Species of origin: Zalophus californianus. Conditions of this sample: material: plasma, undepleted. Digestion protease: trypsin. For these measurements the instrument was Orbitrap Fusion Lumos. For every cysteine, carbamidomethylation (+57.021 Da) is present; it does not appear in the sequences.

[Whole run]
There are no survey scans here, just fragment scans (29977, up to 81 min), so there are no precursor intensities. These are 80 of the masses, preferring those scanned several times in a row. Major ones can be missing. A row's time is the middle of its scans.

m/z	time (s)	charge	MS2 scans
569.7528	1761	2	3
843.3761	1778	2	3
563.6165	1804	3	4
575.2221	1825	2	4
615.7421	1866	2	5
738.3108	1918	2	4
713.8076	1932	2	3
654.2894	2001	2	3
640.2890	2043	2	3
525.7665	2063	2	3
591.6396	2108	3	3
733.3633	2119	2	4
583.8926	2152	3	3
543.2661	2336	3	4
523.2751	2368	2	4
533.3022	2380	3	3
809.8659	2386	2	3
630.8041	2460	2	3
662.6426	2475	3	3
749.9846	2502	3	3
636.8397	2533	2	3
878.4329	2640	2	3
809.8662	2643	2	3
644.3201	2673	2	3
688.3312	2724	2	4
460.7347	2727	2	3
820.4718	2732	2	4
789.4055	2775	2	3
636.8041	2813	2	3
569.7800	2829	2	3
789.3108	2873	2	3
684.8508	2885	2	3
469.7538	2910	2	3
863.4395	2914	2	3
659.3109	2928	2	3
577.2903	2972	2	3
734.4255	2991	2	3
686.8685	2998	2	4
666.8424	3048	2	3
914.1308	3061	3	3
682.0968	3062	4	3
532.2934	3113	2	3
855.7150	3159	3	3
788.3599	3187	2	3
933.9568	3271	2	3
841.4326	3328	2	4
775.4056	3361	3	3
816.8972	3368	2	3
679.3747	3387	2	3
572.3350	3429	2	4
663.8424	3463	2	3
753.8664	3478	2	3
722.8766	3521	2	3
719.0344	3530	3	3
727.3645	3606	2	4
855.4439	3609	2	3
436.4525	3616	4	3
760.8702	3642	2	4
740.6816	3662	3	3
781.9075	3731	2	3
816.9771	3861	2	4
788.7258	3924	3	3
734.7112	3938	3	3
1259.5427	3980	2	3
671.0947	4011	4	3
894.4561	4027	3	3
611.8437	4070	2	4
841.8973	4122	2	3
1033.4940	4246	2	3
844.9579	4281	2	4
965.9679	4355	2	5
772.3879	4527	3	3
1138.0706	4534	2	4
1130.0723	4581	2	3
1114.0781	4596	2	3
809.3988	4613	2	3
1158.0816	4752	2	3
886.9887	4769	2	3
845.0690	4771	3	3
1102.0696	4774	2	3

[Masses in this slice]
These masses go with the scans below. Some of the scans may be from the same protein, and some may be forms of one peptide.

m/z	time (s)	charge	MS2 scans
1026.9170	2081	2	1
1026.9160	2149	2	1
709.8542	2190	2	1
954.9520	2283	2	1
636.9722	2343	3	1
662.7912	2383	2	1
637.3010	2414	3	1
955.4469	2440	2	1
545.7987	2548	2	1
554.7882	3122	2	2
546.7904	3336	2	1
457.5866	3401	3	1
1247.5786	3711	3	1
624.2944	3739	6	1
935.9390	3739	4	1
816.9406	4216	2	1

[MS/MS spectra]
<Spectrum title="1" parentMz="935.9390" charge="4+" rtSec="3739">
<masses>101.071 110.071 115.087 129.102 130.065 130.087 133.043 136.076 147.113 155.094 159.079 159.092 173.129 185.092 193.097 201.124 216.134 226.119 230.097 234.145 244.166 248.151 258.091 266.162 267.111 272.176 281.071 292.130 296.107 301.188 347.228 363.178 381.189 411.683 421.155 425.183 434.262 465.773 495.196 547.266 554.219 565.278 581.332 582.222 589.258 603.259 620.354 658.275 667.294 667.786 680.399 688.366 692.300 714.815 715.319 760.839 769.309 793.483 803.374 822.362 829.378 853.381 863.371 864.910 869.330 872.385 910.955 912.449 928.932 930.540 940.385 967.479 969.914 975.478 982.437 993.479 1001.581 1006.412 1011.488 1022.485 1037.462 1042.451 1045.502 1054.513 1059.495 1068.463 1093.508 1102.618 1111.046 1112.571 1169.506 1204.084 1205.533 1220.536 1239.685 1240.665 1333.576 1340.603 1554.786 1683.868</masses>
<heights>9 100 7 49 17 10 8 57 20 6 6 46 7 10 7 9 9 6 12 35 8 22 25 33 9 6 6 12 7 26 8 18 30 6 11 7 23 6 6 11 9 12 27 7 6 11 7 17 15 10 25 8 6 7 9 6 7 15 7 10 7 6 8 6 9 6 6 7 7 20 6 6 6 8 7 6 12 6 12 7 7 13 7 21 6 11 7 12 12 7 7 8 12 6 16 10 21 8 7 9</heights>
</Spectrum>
Proposed peptides:
#1 HKDPSPCYGYQWLSAEHEEADHTAHLVFSLSK with an M+1 precursor (99%)
From: Alpha-2-macroglobulin (LOC113922167, A0A6J2D0A8)
What each peak is:
y1 147.113
y2 234.145
y3 347.228
y4 434.262
y5 581.332
y6 680.399
y7 793.483
y8 930.540
y8 2+ 465.773
y9 1001.581
y10 1102.618
y11 1239.685
y11 2+ 620.354
y14 1554.786
y16 2+ 910.955
y17 2+ 975.478
y19 2+ 1054.513
y20 2+ 1111.046
y21 2+ 1204.084
b2 266.162
b3 381.189
b5 565.278
b7 822.362
b7 2+ 411.683
b9 1042.451
b10 2+ 603.259
b11 1333.576
b11 2+ 667.294
y1-H2O 129.102
y1-NH3 130.087
y2-H2O 216.134
y19-H2O 2+ 1045.502
b2-H2O 248.151
b3-H2O 363.178
b5-H2O 547.266
b11-H2O 2+ 658.275
LS-CO internal 173.129
PS internal 185.092
LS internal 201.124
PC-CO internal 230.097
PC internal 258.091
EH internal 267.111
YQ internal 292.130
PCY internal 421.155
SAEH internal 425.183
imm(Q) 101.071
imm(H) 110.071
imm(C(cam)) 133.043
imm(Y) 136.076
imm(W) 159.092

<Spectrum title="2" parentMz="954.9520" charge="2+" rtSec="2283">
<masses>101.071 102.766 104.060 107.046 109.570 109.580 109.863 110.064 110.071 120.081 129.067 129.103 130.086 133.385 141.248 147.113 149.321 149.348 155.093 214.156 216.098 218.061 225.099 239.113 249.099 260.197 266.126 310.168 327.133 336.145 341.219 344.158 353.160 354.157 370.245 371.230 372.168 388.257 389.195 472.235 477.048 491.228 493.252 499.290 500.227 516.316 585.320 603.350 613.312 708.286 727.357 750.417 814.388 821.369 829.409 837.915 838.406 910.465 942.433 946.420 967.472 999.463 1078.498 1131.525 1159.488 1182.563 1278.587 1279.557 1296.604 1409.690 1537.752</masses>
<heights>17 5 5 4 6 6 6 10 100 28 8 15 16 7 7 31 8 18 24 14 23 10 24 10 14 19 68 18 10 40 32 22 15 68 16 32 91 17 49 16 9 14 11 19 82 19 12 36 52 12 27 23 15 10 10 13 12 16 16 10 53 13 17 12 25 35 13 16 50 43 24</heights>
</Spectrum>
Proposed peptides:
#1 FSHQLNSQGCFSQQIK (99%)
From: Alpha-2-macroglobulin (LOC113922167, A0A6J2D0A8)
What each peak is:
y1 147.113
y2 260.197
y3 388.257
y4 516.316
y5 603.350
y6 750.417
y8 967.472
y10 1182.563
y11 1296.604
y12 1409.690
y13 1537.752
y14 2+ 837.915
b3 372.168
b4 500.227
b5 613.312
b6 727.357
b7 814.388
b9 999.463
b10 1159.488
y1-H2O 129.103
y1-NH3 130.086
y3-H2O 370.245
y3-NH3 371.230
y4-NH3 499.290
y9-NH3 1078.498
y11-H2O 1278.587
b3-H2O 354.157
b9-H2O 2+ 491.228
a4 472.235
a5 585.320
SQ internal 216.098
GC internal 218.061
SH internal 225.099
HQ internal 266.126
SQQ internal 344.158
SHQ internal 353.160
HQLN internal 493.252
imm(Q) 101.071
imm(H) 110.071
imm(F) 120.081

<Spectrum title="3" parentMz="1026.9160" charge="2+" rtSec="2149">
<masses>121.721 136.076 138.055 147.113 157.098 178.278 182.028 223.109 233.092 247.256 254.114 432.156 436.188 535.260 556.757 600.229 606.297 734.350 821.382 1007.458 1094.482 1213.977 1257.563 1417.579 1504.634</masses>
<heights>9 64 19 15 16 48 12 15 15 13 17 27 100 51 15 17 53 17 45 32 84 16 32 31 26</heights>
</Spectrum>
Proposed peptides:
#1 YSNPSSCYSGESQAVCEK (99%)
From: Alpha-2-macroglobulin (LOC113922167, A0A6J2D0A8)
What each peak is:
y1 147.113
y3 436.188
y4 535.260
y5 606.297
y6 734.350
y7 821.382
y9 1007.458
y10 1094.482
y11 1257.563
y12 1417.579
y13 1504.634
b2-H2O 233.092
a2 223.109
PSSC internal 432.156
imm(Y) 136.076

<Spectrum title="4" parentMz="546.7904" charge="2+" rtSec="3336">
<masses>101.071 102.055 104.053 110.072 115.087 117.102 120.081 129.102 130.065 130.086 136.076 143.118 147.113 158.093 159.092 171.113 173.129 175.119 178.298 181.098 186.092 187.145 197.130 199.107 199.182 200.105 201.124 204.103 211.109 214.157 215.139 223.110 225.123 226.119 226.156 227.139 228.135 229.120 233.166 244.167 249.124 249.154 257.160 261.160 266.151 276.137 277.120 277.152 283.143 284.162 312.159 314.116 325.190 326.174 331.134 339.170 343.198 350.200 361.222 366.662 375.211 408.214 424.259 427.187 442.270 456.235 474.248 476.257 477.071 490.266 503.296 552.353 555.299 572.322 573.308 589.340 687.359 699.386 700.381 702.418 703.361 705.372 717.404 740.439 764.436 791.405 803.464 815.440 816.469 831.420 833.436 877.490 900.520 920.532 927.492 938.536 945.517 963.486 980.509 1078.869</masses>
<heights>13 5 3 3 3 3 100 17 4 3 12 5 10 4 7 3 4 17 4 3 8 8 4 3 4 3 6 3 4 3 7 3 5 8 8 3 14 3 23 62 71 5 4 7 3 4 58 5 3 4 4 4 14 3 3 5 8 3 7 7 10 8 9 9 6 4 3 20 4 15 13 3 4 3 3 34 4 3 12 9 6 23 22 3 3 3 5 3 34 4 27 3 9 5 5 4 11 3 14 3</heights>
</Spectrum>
Proposed peptides:
#1 FEVQITMPK (99%)
From: Alpha-2-macroglobulin (LOC113922167, A0A6J2D0A8)
What each peak is:
y1 147.113
y2 244.167
y3 375.211
y4 476.257
y5 589.340
y6 717.404
y7 816.469
y8 945.517
b2 277.120
y1-H2O 129.102
y1-NH3 130.086
y2-H2O 226.156
y2-NH3 227.139
y5-NH3 572.322
y6-H2O 699.386
y6-NH3 700.381
y6-H2O 2+ 350.200
y8-H2O 927.492
b7-H2O 831.420
a2 249.124
IT-CO internal 187.145
IT-H2O internal 197.130
EV-CO internal 201.124
EV-H2O internal 211.109
IT internal 215.139
VQ internal 228.135
EV internal 229.120
QIT-H2O internal 325.190
QIT internal 343.198
VQIT internal 442.270
imm(Q) 101.071
imm(E) 102.055
imm(M) 104.053
imm(F) 120.081

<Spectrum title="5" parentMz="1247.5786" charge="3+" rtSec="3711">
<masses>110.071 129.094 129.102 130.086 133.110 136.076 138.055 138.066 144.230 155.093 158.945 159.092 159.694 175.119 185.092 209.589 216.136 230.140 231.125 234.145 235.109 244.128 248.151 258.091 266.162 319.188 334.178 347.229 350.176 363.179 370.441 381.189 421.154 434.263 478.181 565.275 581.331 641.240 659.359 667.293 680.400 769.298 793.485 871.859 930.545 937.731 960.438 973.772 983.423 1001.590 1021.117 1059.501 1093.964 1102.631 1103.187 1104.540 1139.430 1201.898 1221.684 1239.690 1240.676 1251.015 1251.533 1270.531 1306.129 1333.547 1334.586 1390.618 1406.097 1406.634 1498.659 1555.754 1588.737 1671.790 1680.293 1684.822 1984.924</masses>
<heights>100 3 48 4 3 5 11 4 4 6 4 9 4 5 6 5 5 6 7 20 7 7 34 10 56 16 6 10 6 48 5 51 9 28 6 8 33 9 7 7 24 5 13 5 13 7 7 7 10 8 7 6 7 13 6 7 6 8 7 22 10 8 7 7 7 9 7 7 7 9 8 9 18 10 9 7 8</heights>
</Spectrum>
Proposed peptides:
#1 HKDPSPCYGYQWLSAEHEEADHTAHLVFSLSK with an M+1 precursor (85%)
From: Alpha-2-macroglobulin (LOC113922167, A0A6J2D0A8)
What each peak is:
y2 234.145
y3 347.229
y4 434.263
y5 581.331
y6 680.400
y7 793.485
y8 930.545
y9 1001.590
y10 1102.631
y11 1239.690
y29 2+ 1680.293
b2 266.162
b3 381.189
b5 565.275
b11 2+ 667.293
y1-H2O 129.102
y1-NH3 130.086
y2-H2O 216.136
y11-H2O 1221.684
b2-H2O 248.151
b3-H2O 363.179
PS internal 185.092
FS internal 235.109
KD internal 244.128
PC internal 258.091
VFS internal 334.178
PCY internal 421.154
PCYG internal 478.181
PCYGY internal 641.240
PCYGYQ internal 769.298
imm(H) 110.071
imm(Y) 136.076
imm(W) 159.092

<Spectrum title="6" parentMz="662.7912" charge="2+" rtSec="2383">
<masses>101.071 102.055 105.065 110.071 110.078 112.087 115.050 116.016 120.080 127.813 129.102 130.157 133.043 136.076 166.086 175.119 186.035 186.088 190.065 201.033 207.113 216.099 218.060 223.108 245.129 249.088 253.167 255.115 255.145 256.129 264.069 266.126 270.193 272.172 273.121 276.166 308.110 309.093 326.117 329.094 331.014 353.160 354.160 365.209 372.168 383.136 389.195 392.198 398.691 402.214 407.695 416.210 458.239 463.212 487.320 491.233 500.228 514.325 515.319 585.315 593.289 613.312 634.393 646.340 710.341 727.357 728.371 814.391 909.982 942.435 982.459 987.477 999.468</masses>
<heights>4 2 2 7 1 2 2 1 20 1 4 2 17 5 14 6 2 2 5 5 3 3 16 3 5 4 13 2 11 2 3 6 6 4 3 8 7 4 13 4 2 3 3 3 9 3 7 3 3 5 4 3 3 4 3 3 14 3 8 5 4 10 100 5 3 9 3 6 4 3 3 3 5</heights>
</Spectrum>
Against scan 2, this peptide measures about 584.32 Da lighter. The peaks in common include scan 2's b3, b4, b5, b6, b7 and b9.
Proposed peptides:
#1 FSHQLNSQGCF (99%)
From: Alpha-2-macroglobulin (LOC113922167, A0A6J2D0A8)
What each peak is:
y1 166.086
y2 326.117
y3 383.136
b3 372.168
b4 500.228
b5 613.312
b6 727.357
b7 814.391
b7 2+ 407.695
b8 942.435
b9 999.468
y2-H2O 308.110
b3-H2O 354.160
b7-H2O 2+ 398.691
b8-NH3 2+ 463.212
b9-H2O 2+ 491.233
a2 207.113
a5 585.315
SQG internal 273.121
SHQ internal 353.160
imm(Q) 101.071
imm(H) 110.071
imm(F) 120.080
imm(C(cam)) 133.043

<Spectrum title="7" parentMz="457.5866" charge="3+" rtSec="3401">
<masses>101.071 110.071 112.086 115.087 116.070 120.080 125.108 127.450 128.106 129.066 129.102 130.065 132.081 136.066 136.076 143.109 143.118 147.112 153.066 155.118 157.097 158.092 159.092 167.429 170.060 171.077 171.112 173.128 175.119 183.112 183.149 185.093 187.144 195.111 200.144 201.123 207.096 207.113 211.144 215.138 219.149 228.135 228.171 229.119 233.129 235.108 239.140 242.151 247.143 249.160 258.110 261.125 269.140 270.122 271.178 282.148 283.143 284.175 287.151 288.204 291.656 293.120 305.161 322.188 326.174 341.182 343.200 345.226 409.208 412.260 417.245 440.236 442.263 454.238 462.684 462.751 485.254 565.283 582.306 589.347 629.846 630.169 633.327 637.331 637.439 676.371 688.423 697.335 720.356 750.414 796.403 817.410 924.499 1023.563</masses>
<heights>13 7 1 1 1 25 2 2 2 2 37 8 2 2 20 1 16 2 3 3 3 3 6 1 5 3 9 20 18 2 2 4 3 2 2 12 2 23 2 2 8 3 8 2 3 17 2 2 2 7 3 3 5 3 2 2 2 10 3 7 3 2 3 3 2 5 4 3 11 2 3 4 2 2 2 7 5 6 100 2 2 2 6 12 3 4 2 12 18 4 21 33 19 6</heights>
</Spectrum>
Proposed peptides:
#1 LSFVKVDPYFR (99%)
From: Alpha-2-macroglobulin (LOC113922167, A0A6J2D0A8)
What each peak is:
y1 175.119
y2 322.188
y3 485.254
y4 582.306
y4 2+ 291.656
y5 697.335
y6 796.403
y7 924.499
y7 2+ 462.751
y8 1023.563
b2 201.123
y1-NH3 158.092
y2-NH3 305.161
y4-NH3 565.283
y4-NH3 2+ 283.143
y7-NH3 2+ 454.238
b2-H2O 183.112
a2 173.128
SF-CO internal 207.113
FV-CO internal 219.149
VK internal 228.171
PY-CO internal 233.129
SF internal 235.108
FV internal 247.143
PY internal 261.125
KVD internal 343.200
imm(R-NH3) 112.086
imm(F) 120.080
imm(Y) 136.076

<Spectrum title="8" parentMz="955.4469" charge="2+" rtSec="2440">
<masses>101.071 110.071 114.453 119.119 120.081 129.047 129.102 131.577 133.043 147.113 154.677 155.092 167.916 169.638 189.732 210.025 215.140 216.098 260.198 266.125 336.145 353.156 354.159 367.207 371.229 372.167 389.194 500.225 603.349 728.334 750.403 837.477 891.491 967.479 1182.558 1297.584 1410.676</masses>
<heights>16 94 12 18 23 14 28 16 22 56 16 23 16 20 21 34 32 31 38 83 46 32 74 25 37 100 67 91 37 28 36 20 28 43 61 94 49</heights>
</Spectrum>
Relative to scan 2, the neutral mass is about 0.99 Da heavier. Shared peaks include that scan's b3, b4, y1, y2, y5, y6, y8 and y10. Shifted by that mass: scan 2's b6 to 728.334, y11 to 1297.584, y12 to 1410.676.
Proposed peptides:
#1 FSHQLN(+0.98)SQGCFSQQIK (99%)
From: Alpha-2-macroglobulin (LOC113922167, A0A6J2D0A8)
What each peak is:
y1 147.113
y2 260.198
y5 603.349
y6 750.403
y8 967.479
y10 1182.558
y11 1297.584
y12 1410.676
b3 372.167
b4 500.225
b6 728.334
y1-H2O 129.102
y3-NH3 371.229
b3-H2O 354.159
SQ internal 216.098
HQ internal 266.125
SHQ internal 353.156
imm(Q) 101.071
imm(H) 110.071
imm(F) 120.081
imm(C(cam)) 133.043

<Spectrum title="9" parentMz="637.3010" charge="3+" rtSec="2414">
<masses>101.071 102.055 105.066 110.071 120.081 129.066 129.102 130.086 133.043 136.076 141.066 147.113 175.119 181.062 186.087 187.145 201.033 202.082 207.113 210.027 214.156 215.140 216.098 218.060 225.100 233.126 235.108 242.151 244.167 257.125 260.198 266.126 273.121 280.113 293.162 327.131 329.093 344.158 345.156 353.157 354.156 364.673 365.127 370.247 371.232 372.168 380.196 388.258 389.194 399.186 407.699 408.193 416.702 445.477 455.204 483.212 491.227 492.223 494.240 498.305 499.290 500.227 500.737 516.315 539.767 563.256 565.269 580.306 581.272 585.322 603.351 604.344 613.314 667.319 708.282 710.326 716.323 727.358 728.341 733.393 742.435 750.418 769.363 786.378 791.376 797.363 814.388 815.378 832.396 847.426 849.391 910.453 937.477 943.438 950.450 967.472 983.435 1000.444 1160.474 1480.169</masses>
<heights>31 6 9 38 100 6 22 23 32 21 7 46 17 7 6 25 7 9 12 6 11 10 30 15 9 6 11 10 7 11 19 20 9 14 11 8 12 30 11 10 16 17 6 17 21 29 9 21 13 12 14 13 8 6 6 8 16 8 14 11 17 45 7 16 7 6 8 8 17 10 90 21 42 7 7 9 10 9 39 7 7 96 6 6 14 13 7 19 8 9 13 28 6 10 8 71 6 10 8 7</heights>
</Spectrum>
The same neutral mass as scan 8, in a different charge state and at about the same time. Shared peaks include scan 8's b3, b4, b6, y1, y2, y5, y6 and y8.
Proposed peptides:
#1 FSHQLN(+0.98)SQGCFSQQIK (98%)
From: Alpha-2-macroglobulin (LOC113922167, A0A6J2D0A8)
What each peak is:
y1 147.113
y2 260.198
y3 388.258
y4 516.315
y5 603.351
y6 750.418
y7 910.453
y8 967.472
b2 235.108
b3 372.168
b4 500.227
b5 613.314
b6 728.341
b6 2+ 364.673
b7 815.378
b7 2+ 408.193
b8 943.438
b9 1000.444
b9 2+ 500.737
b10 1160.474
y1-H2O 129.102
y1-NH3 130.086
y3-H2O 370.247
y3-NH3 371.232
y4-H2O 498.305
y4-NH3 499.290
y6-NH3 733.393
y8-NH3 950.450
b3-H2O 354.156
b6-H2O 710.326
b7-H2O 797.363
b7-H2O 2+ 399.186
b9-NH3 983.435
b9-NH3 2+ 492.223
a2 207.113
QG internal 186.087
QL-CO internal 214.156
SQ internal 216.098
GC internal 218.060
SH internal 225.100
QL internal 242.151
QQ internal 257.125
HQ internal 266.126
SQG internal 273.121
SQQ internal 344.158
SHQ internal 353.157
GCF internal 365.127
FSQQ internal 491.227
HQLN(+0.98) internal 494.240
imm(Q) 101.071
imm(H) 110.071
imm(F) 120.081
imm(C(cam)) 133.043

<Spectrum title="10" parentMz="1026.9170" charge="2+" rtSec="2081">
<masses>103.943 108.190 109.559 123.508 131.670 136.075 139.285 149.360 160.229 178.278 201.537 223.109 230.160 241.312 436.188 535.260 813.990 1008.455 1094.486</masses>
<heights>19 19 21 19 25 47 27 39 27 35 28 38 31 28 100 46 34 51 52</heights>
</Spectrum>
Same precursor as scan 3. The peaks in common include scan 3's y3, y4 and y10.
Proposed peptides:
#1 YSNPSSCYSGESQAVCEK (60%)
From: Alpha-2-macroglobulin (LOC113922167, A0A6J2D0A8), if the peptide is right
What each peak is:
y3 436.188
y4 535.260
y10 1094.486
a2 223.109
imm(Y) 136.075

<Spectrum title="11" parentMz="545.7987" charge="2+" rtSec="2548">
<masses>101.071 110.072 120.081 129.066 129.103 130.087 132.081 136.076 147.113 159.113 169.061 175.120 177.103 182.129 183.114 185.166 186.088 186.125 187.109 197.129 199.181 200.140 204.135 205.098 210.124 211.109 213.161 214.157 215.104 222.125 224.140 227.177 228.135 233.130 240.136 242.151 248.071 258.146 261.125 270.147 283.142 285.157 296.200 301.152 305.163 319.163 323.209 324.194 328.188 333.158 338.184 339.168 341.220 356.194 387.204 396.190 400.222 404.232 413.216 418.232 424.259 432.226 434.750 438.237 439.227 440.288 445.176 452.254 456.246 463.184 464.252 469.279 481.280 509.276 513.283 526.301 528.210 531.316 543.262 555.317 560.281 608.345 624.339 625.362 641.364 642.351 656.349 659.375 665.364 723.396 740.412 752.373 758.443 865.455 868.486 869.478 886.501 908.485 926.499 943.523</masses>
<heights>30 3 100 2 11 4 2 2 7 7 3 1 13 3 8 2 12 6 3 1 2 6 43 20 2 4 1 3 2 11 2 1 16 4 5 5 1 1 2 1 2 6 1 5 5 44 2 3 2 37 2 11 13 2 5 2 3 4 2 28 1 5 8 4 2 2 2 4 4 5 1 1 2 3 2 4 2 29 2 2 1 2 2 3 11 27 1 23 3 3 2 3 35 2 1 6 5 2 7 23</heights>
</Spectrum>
Proposed peptides:
#1 FGQVQLVDGK (99%)
From: Alpha-2-macroglobulin (LOC113922167, A0A6J2D0A8)
What each peak is:
y1 147.113
y2 204.135
y3 319.163
y4 418.232
y5 531.316
y6 659.375
y7 758.443
y8 886.501
y9 943.523
b2 205.098
b3 333.158
b4 432.226
b5 560.281
y1-H2O 129.103
y1-NH3 130.087
y2-H2O 186.125
y2-NH3 187.109
y3-H2O 301.152
y4-H2O 400.222
y6-H2O 641.364
y6-NH3 642.351
y8-H2O 868.486
y8-NH3 869.478
y8-H2O 2+ 434.750
y9-NH3 926.499
b5-NH3 543.262
b6-NH3 656.349
a2 177.103
a3 305.163
a4 404.232
LV-CO internal 185.166
GQ internal 186.088
QV-CO internal 200.140
LV internal 213.161
QL-CO internal 214.157
VD internal 215.104
QV internal 228.135
QL internal 242.151
GQV internal 285.157
LVD internal 328.188
VQL internal 341.220
QVQ internal 356.194
GQVQ internal 413.216
VQLV internal 440.288
QLVD internal 456.246
QVQL internal 469.279
imm(Q) 101.071
imm(F) 120.081

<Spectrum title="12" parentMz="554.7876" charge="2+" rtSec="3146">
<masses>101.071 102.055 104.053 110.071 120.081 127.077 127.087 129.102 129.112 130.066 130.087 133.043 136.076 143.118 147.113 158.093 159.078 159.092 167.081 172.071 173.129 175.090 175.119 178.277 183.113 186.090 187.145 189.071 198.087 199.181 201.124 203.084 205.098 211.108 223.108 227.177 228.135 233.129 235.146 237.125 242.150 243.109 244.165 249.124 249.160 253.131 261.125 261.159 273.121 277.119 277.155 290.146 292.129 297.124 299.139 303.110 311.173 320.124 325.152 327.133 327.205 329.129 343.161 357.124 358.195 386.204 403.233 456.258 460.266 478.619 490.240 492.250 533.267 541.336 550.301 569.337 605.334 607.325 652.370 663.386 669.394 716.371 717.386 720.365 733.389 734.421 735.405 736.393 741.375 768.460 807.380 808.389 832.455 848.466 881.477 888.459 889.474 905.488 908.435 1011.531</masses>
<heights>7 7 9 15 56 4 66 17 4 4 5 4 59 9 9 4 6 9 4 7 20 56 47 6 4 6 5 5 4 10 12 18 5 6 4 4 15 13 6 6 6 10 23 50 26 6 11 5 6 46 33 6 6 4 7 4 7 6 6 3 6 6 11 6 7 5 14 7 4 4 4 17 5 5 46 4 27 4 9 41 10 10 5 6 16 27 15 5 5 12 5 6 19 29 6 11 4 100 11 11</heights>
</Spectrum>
Against scan 4, this peptide measures about 15.99 Da heavier. Recurring here: that scan's b2, y1 and y2. Shifted by that mass: scan 4's y4 to 492.250, y5 to 605.334, y6 to 733.389, y7 to 832.455.
Proposed peptides:
#1 FEVQITM(+15.99)PK (99%)
From: Alpha-2-macroglobulin (LOC113922167, A0A6J2D0A8)
What each peak is:
y1 147.113
y2 244.165
y4 492.250
y5 605.334
y6 733.389
y7 832.455
b2 277.119
y1-H2O 129.102
y1-NH3 130.087
y3-CH4SO 327.205
y5-CH4SO 541.336
y6-CH4SO 669.394
y6-NH3 716.371
y6-H2O 2+ 358.195
y7-CH4SO 768.460
a2 249.124
imm(Q) 101.071
imm(E) 102.055
imm(M) 104.053
imm(F) 120.081

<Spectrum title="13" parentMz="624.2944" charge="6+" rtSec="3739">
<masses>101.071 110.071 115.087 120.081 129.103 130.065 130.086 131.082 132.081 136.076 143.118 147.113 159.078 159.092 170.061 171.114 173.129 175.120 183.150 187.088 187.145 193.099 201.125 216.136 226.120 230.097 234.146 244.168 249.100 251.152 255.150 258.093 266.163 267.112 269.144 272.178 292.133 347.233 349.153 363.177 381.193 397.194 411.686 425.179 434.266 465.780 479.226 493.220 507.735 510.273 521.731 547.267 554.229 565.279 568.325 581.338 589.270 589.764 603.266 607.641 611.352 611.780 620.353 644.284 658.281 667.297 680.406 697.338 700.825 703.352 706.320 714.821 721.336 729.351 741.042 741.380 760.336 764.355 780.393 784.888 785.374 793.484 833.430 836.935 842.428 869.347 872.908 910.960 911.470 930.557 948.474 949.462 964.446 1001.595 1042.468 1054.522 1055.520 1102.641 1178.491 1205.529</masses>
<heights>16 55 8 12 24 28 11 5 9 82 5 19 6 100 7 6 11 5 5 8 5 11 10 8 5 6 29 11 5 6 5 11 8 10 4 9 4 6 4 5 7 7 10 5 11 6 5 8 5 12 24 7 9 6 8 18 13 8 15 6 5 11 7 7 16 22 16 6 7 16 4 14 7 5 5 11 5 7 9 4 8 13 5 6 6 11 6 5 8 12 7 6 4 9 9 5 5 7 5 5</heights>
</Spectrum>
Proposed peptides:
#1 HKDPSPCYGYQWLSAEHEEADHTAHLVFSLSK with an M+1 precursor (99%)
From: Alpha-2-macroglobulin (LOC113922167, A0A6J2D0A8)
What each peak is:
y1 147.113
y2 234.146
y3 347.233
y4 434.266
y5 581.338
y6 680.406
y7 793.484
y8 930.557
y8 2+ 465.780
y9 1001.595
y10 1102.641
y11 2+ 620.353
y15 2+ 842.428
y16 2+ 910.960
y16 3+ 607.641
y19 2+ 1054.522
y19 3+ 703.352
y20 3+ 741.042
b2 266.163
b3 381.193
b5 565.279
b7 2+ 411.686
b8 2+ 493.220
b9 1042.468
b9 2+ 521.731
b10 1205.529
b10 2+ 603.266
b11 2+ 667.297
b12 2+ 760.336
y1-H2O 129.103
y1-NH3 130.086
y2-H2O 216.136
y11-H2O 2+ 611.352
y15-H2O 2+ 833.430
b3-H2O 363.177
b5-H2O 547.267
b11-H2O 2+ 658.281
SA-CO internal 131.082
SA internal 159.078
LS-CO internal 173.129
LS internal 201.125
PC-CO internal 230.097
EH-H2O internal 249.100
HL internal 251.152
PC internal 258.093
EH internal 267.112
YQ internal 292.133
GYQ internal 349.153
imm(Q) 101.071
imm(H) 110.071
imm(F) 120.081
imm(Y) 136.076
imm(W) 159.092
y20 3+ isotope 741.380

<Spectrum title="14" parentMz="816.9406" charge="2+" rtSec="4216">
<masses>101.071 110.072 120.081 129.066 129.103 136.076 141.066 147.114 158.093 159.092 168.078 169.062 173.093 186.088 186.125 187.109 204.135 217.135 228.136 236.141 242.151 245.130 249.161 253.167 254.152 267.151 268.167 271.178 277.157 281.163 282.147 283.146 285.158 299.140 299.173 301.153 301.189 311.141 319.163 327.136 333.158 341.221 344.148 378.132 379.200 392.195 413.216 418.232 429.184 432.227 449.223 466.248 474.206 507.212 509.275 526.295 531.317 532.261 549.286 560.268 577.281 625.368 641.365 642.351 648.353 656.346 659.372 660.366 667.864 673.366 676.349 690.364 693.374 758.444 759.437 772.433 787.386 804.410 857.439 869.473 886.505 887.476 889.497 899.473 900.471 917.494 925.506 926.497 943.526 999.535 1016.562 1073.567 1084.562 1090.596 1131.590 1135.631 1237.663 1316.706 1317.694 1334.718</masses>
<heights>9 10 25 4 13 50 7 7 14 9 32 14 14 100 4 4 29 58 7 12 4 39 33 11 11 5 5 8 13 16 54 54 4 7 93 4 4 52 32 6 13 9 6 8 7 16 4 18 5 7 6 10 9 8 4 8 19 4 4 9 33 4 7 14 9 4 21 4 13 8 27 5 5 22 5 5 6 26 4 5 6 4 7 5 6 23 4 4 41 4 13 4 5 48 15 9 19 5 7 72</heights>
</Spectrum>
Compared with scan 11, this peptide measures about 542.28 Da heavier. Shared peaks include that scan's y2, y3, y4, y5, y6, y7, y8 and y9.
Proposed peptides:
#1 QGIPFFGQVQLVDGK (99%)
From: Alpha-2-macroglobulin (LOC113922167, A0A6J2D0A8)
What each peak is:
y1 147.114
y2 204.135
y3 319.163
y4 418.232
y5 531.317
y6 659.372
y7 758.444
y8 886.505
y9 943.526
y10 1090.596
y11 1237.663
y12 1334.718
y12 2+ 667.864
b2 186.088
b3 299.173
b6 690.364
y1-H2O 129.103
y2-H2O 186.125
y2-NH3 187.109
y3-H2O 301.153
y6-H2O 641.365
y6-NH3 642.351
y8-NH3 869.473
y9-NH3 926.497
y10-NH3 1073.567
y12-H2O 1316.706
y12-NH3 1317.694
b2-H2O 168.078
b2-NH3 169.062
b3-H2O 281.163
b3-NH3 282.147
b4-NH3 379.200
b8-H2O 857.439
b10-H2O 1084.562
a1 101.071
a2 158.093
a3 271.178
PF-CO internal 217.135
QV internal 228.136
QL internal 242.151
PF internal 245.130
GIP internal 268.167
GQV internal 285.158
FGQ internal 333.158
VQL internal 341.221
GQVQ internal 413.216
FGQV internal 432.227
PFFG internal 449.223
PFFGQ internal 577.281
PFFGQV internal 676.349
imm(F) 120.081

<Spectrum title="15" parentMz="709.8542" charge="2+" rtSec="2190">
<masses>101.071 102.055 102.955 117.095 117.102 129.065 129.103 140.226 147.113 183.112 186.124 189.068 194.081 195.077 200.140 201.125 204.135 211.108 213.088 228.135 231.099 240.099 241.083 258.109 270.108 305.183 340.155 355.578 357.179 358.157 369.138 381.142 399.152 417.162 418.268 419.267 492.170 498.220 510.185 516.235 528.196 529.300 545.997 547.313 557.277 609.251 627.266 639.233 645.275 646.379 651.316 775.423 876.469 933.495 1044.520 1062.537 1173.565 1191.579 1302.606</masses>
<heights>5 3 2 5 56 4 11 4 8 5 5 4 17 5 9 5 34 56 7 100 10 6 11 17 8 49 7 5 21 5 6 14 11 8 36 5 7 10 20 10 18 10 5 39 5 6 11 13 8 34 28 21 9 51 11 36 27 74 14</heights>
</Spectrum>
Proposed peptides:
#1 VQEEGTEVELTGK (99%)
From: Alpha-2-macroglobulin (LOC113922167, A0A6J2D0A8)
What each peak is:
y1 147.113
y2 204.135
y3 305.183
y4 418.268
y5 547.313
y6 646.379
y7 775.423
y8 876.469
y9 933.495
y10 1062.537
y11 1191.579
b2 228.135
b3 357.179
y1-H2O 129.103
y2-H2O 186.124
y5-H2O 529.300
y10-H2O 1044.520
y11-H2O 1173.565
y12-NH3 1302.606
y12-H2O 2+ 651.316
b2-NH3 211.108
b3-NH3 340.155
b6-NH3 627.266
a2 200.140
TE-H2O internal 213.088
TE internal 231.099
QE-H2O internal 240.099
QE internal 258.109
EEGT internal 417.162
imm(Q) 101.071
imm(E) 102.055

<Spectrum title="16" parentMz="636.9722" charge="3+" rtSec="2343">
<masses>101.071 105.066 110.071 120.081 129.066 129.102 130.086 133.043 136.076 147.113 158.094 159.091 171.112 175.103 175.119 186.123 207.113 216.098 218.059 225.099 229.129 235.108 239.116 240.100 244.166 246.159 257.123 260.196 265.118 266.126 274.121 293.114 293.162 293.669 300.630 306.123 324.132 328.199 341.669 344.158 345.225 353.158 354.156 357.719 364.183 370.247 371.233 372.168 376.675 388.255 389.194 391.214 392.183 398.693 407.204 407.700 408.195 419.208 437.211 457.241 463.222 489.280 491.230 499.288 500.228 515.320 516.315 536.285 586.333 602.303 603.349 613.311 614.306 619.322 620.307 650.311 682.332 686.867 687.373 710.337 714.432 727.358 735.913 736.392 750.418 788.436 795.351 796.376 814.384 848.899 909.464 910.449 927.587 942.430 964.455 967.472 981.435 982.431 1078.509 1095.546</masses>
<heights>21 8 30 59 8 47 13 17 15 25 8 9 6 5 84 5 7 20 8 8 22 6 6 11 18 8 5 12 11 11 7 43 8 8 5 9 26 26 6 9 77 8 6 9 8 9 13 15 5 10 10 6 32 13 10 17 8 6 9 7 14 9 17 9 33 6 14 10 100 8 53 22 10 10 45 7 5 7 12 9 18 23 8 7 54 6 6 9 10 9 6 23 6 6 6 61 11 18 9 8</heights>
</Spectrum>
Same neutral mass as scan 2, at another charge. The peaks in common include scan 2's b7, y1, y2, y3, y4, y5, y6 and y8.
Proposed peptides:
#1 FSHQLNSQGCFSQQIK (99%)
From: Alpha-2-macroglobulin (LOC113922167, A0A6J2D0A8)
What each peak is:
y1 147.113
y2 260.196
y3 388.255
y4 516.315
y5 603.349
y6 750.418
y7 910.449
y8 967.472
y9 1095.546
b2 235.108
b3 372.168
b4 500.228
b5 613.311
b6 727.358
b6 2+ 364.183
b7 814.384
b7 2+ 407.700
b8 942.430
y1-H2O 129.102
y1-NH3 130.086
y3-H2O 370.247
y3-NH3 371.233
y4-NH3 499.288
y9-NH3 1078.509
b3-H2O 354.156
b6-NH3 710.337
b7-H2O 796.376
b7-H2O 2+ 398.693
b9-NH3 982.431
b9-H2O 2+ 491.230
a2 207.113
SQQ internal 344.158
SHQ internal 353.158
SQQI internal 457.241
imm(Q) 101.071
imm(H) 110.071
imm(F) 120.081
imm(C(cam)) 133.043

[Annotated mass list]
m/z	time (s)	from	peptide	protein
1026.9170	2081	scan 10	YSNPSSCYSGESQAVCEK (uncertain)	Alpha-2-macroglobulin (A0A6J2D0A8), if the peptide is right
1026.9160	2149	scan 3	YSNPSSCYSGESQAVCEK	Alpha-2-macroglobulin (A0A6J2D0A8)
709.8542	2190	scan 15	VQEEGTEVELTGK	Alpha-2-macroglobulin (A0A6J2D0A8)
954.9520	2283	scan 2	FSHQLNSQGCFSQQIK	Alpha-2-macroglobulin (A0A6J2D0A8)
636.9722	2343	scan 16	FSHQLNSQGCFSQQIK	Alpha-2-macroglobulin (A0A6J2D0A8)
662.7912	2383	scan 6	FSHQLNSQGCF	Alpha-2-macroglobulin (A0A6J2D0A8)
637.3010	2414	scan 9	FSHQLN(+0.98)SQGCFSQQIK	Alpha-2-macroglobulin (A0A6J2D0A8)
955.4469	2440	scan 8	FSHQLN(+0.98)SQGCFSQQIK	Alpha-2-macroglobulin (A0A6J2D0A8)
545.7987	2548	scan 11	FGQVQLVDGK	Alpha-2-macroglobulin (A0A6J2D0A8)
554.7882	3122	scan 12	FEVQITM(+15.99)PK	Alpha-2-macroglobulin (A0A6J2D0A8)
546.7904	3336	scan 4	FEVQITMPK	Alpha-2-macroglobulin (A0A6J2D0A8)
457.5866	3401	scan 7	LSFVKVDPYFR	Alpha-2-macroglobulin (A0A6J2D0A8)
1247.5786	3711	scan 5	HKDPSPCYGYQWLSAEHEEADHTAHLVFSLSK with an M+1 precursor	Alpha-2-macroglobulin (A0A6J2D0A8)
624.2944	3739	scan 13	HKDPSPCYGYQWLSAEHEEADHTAHLVFSLSK with an M+1 precursor	Alpha-2-macroglobulin (A0A6J2D0A8)
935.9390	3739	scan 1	HKDPSPCYGYQWLSAEHEEADHTAHLVFSLSK with an M+1 precursor	Alpha-2-macroglobulin (A0A6J2D0A8)
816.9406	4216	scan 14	QGIPFFGQVQLVDGK	Alpha-2-macroglobulin (A0A6J2D0A8)

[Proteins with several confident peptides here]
- Scans 1, 2, 3, 4, 5, 6, 7, 8, 9, 11, 12, 13, 14, 15 and 16: 9 peptides of Alpha-2-macroglobulin (LOC113922167, A0A6J2D0A8). These scans cover residues 229-237, 272-305, 326-338, 350-375 and 425-456 of its 1480 residues. Scan 10 may belong here too.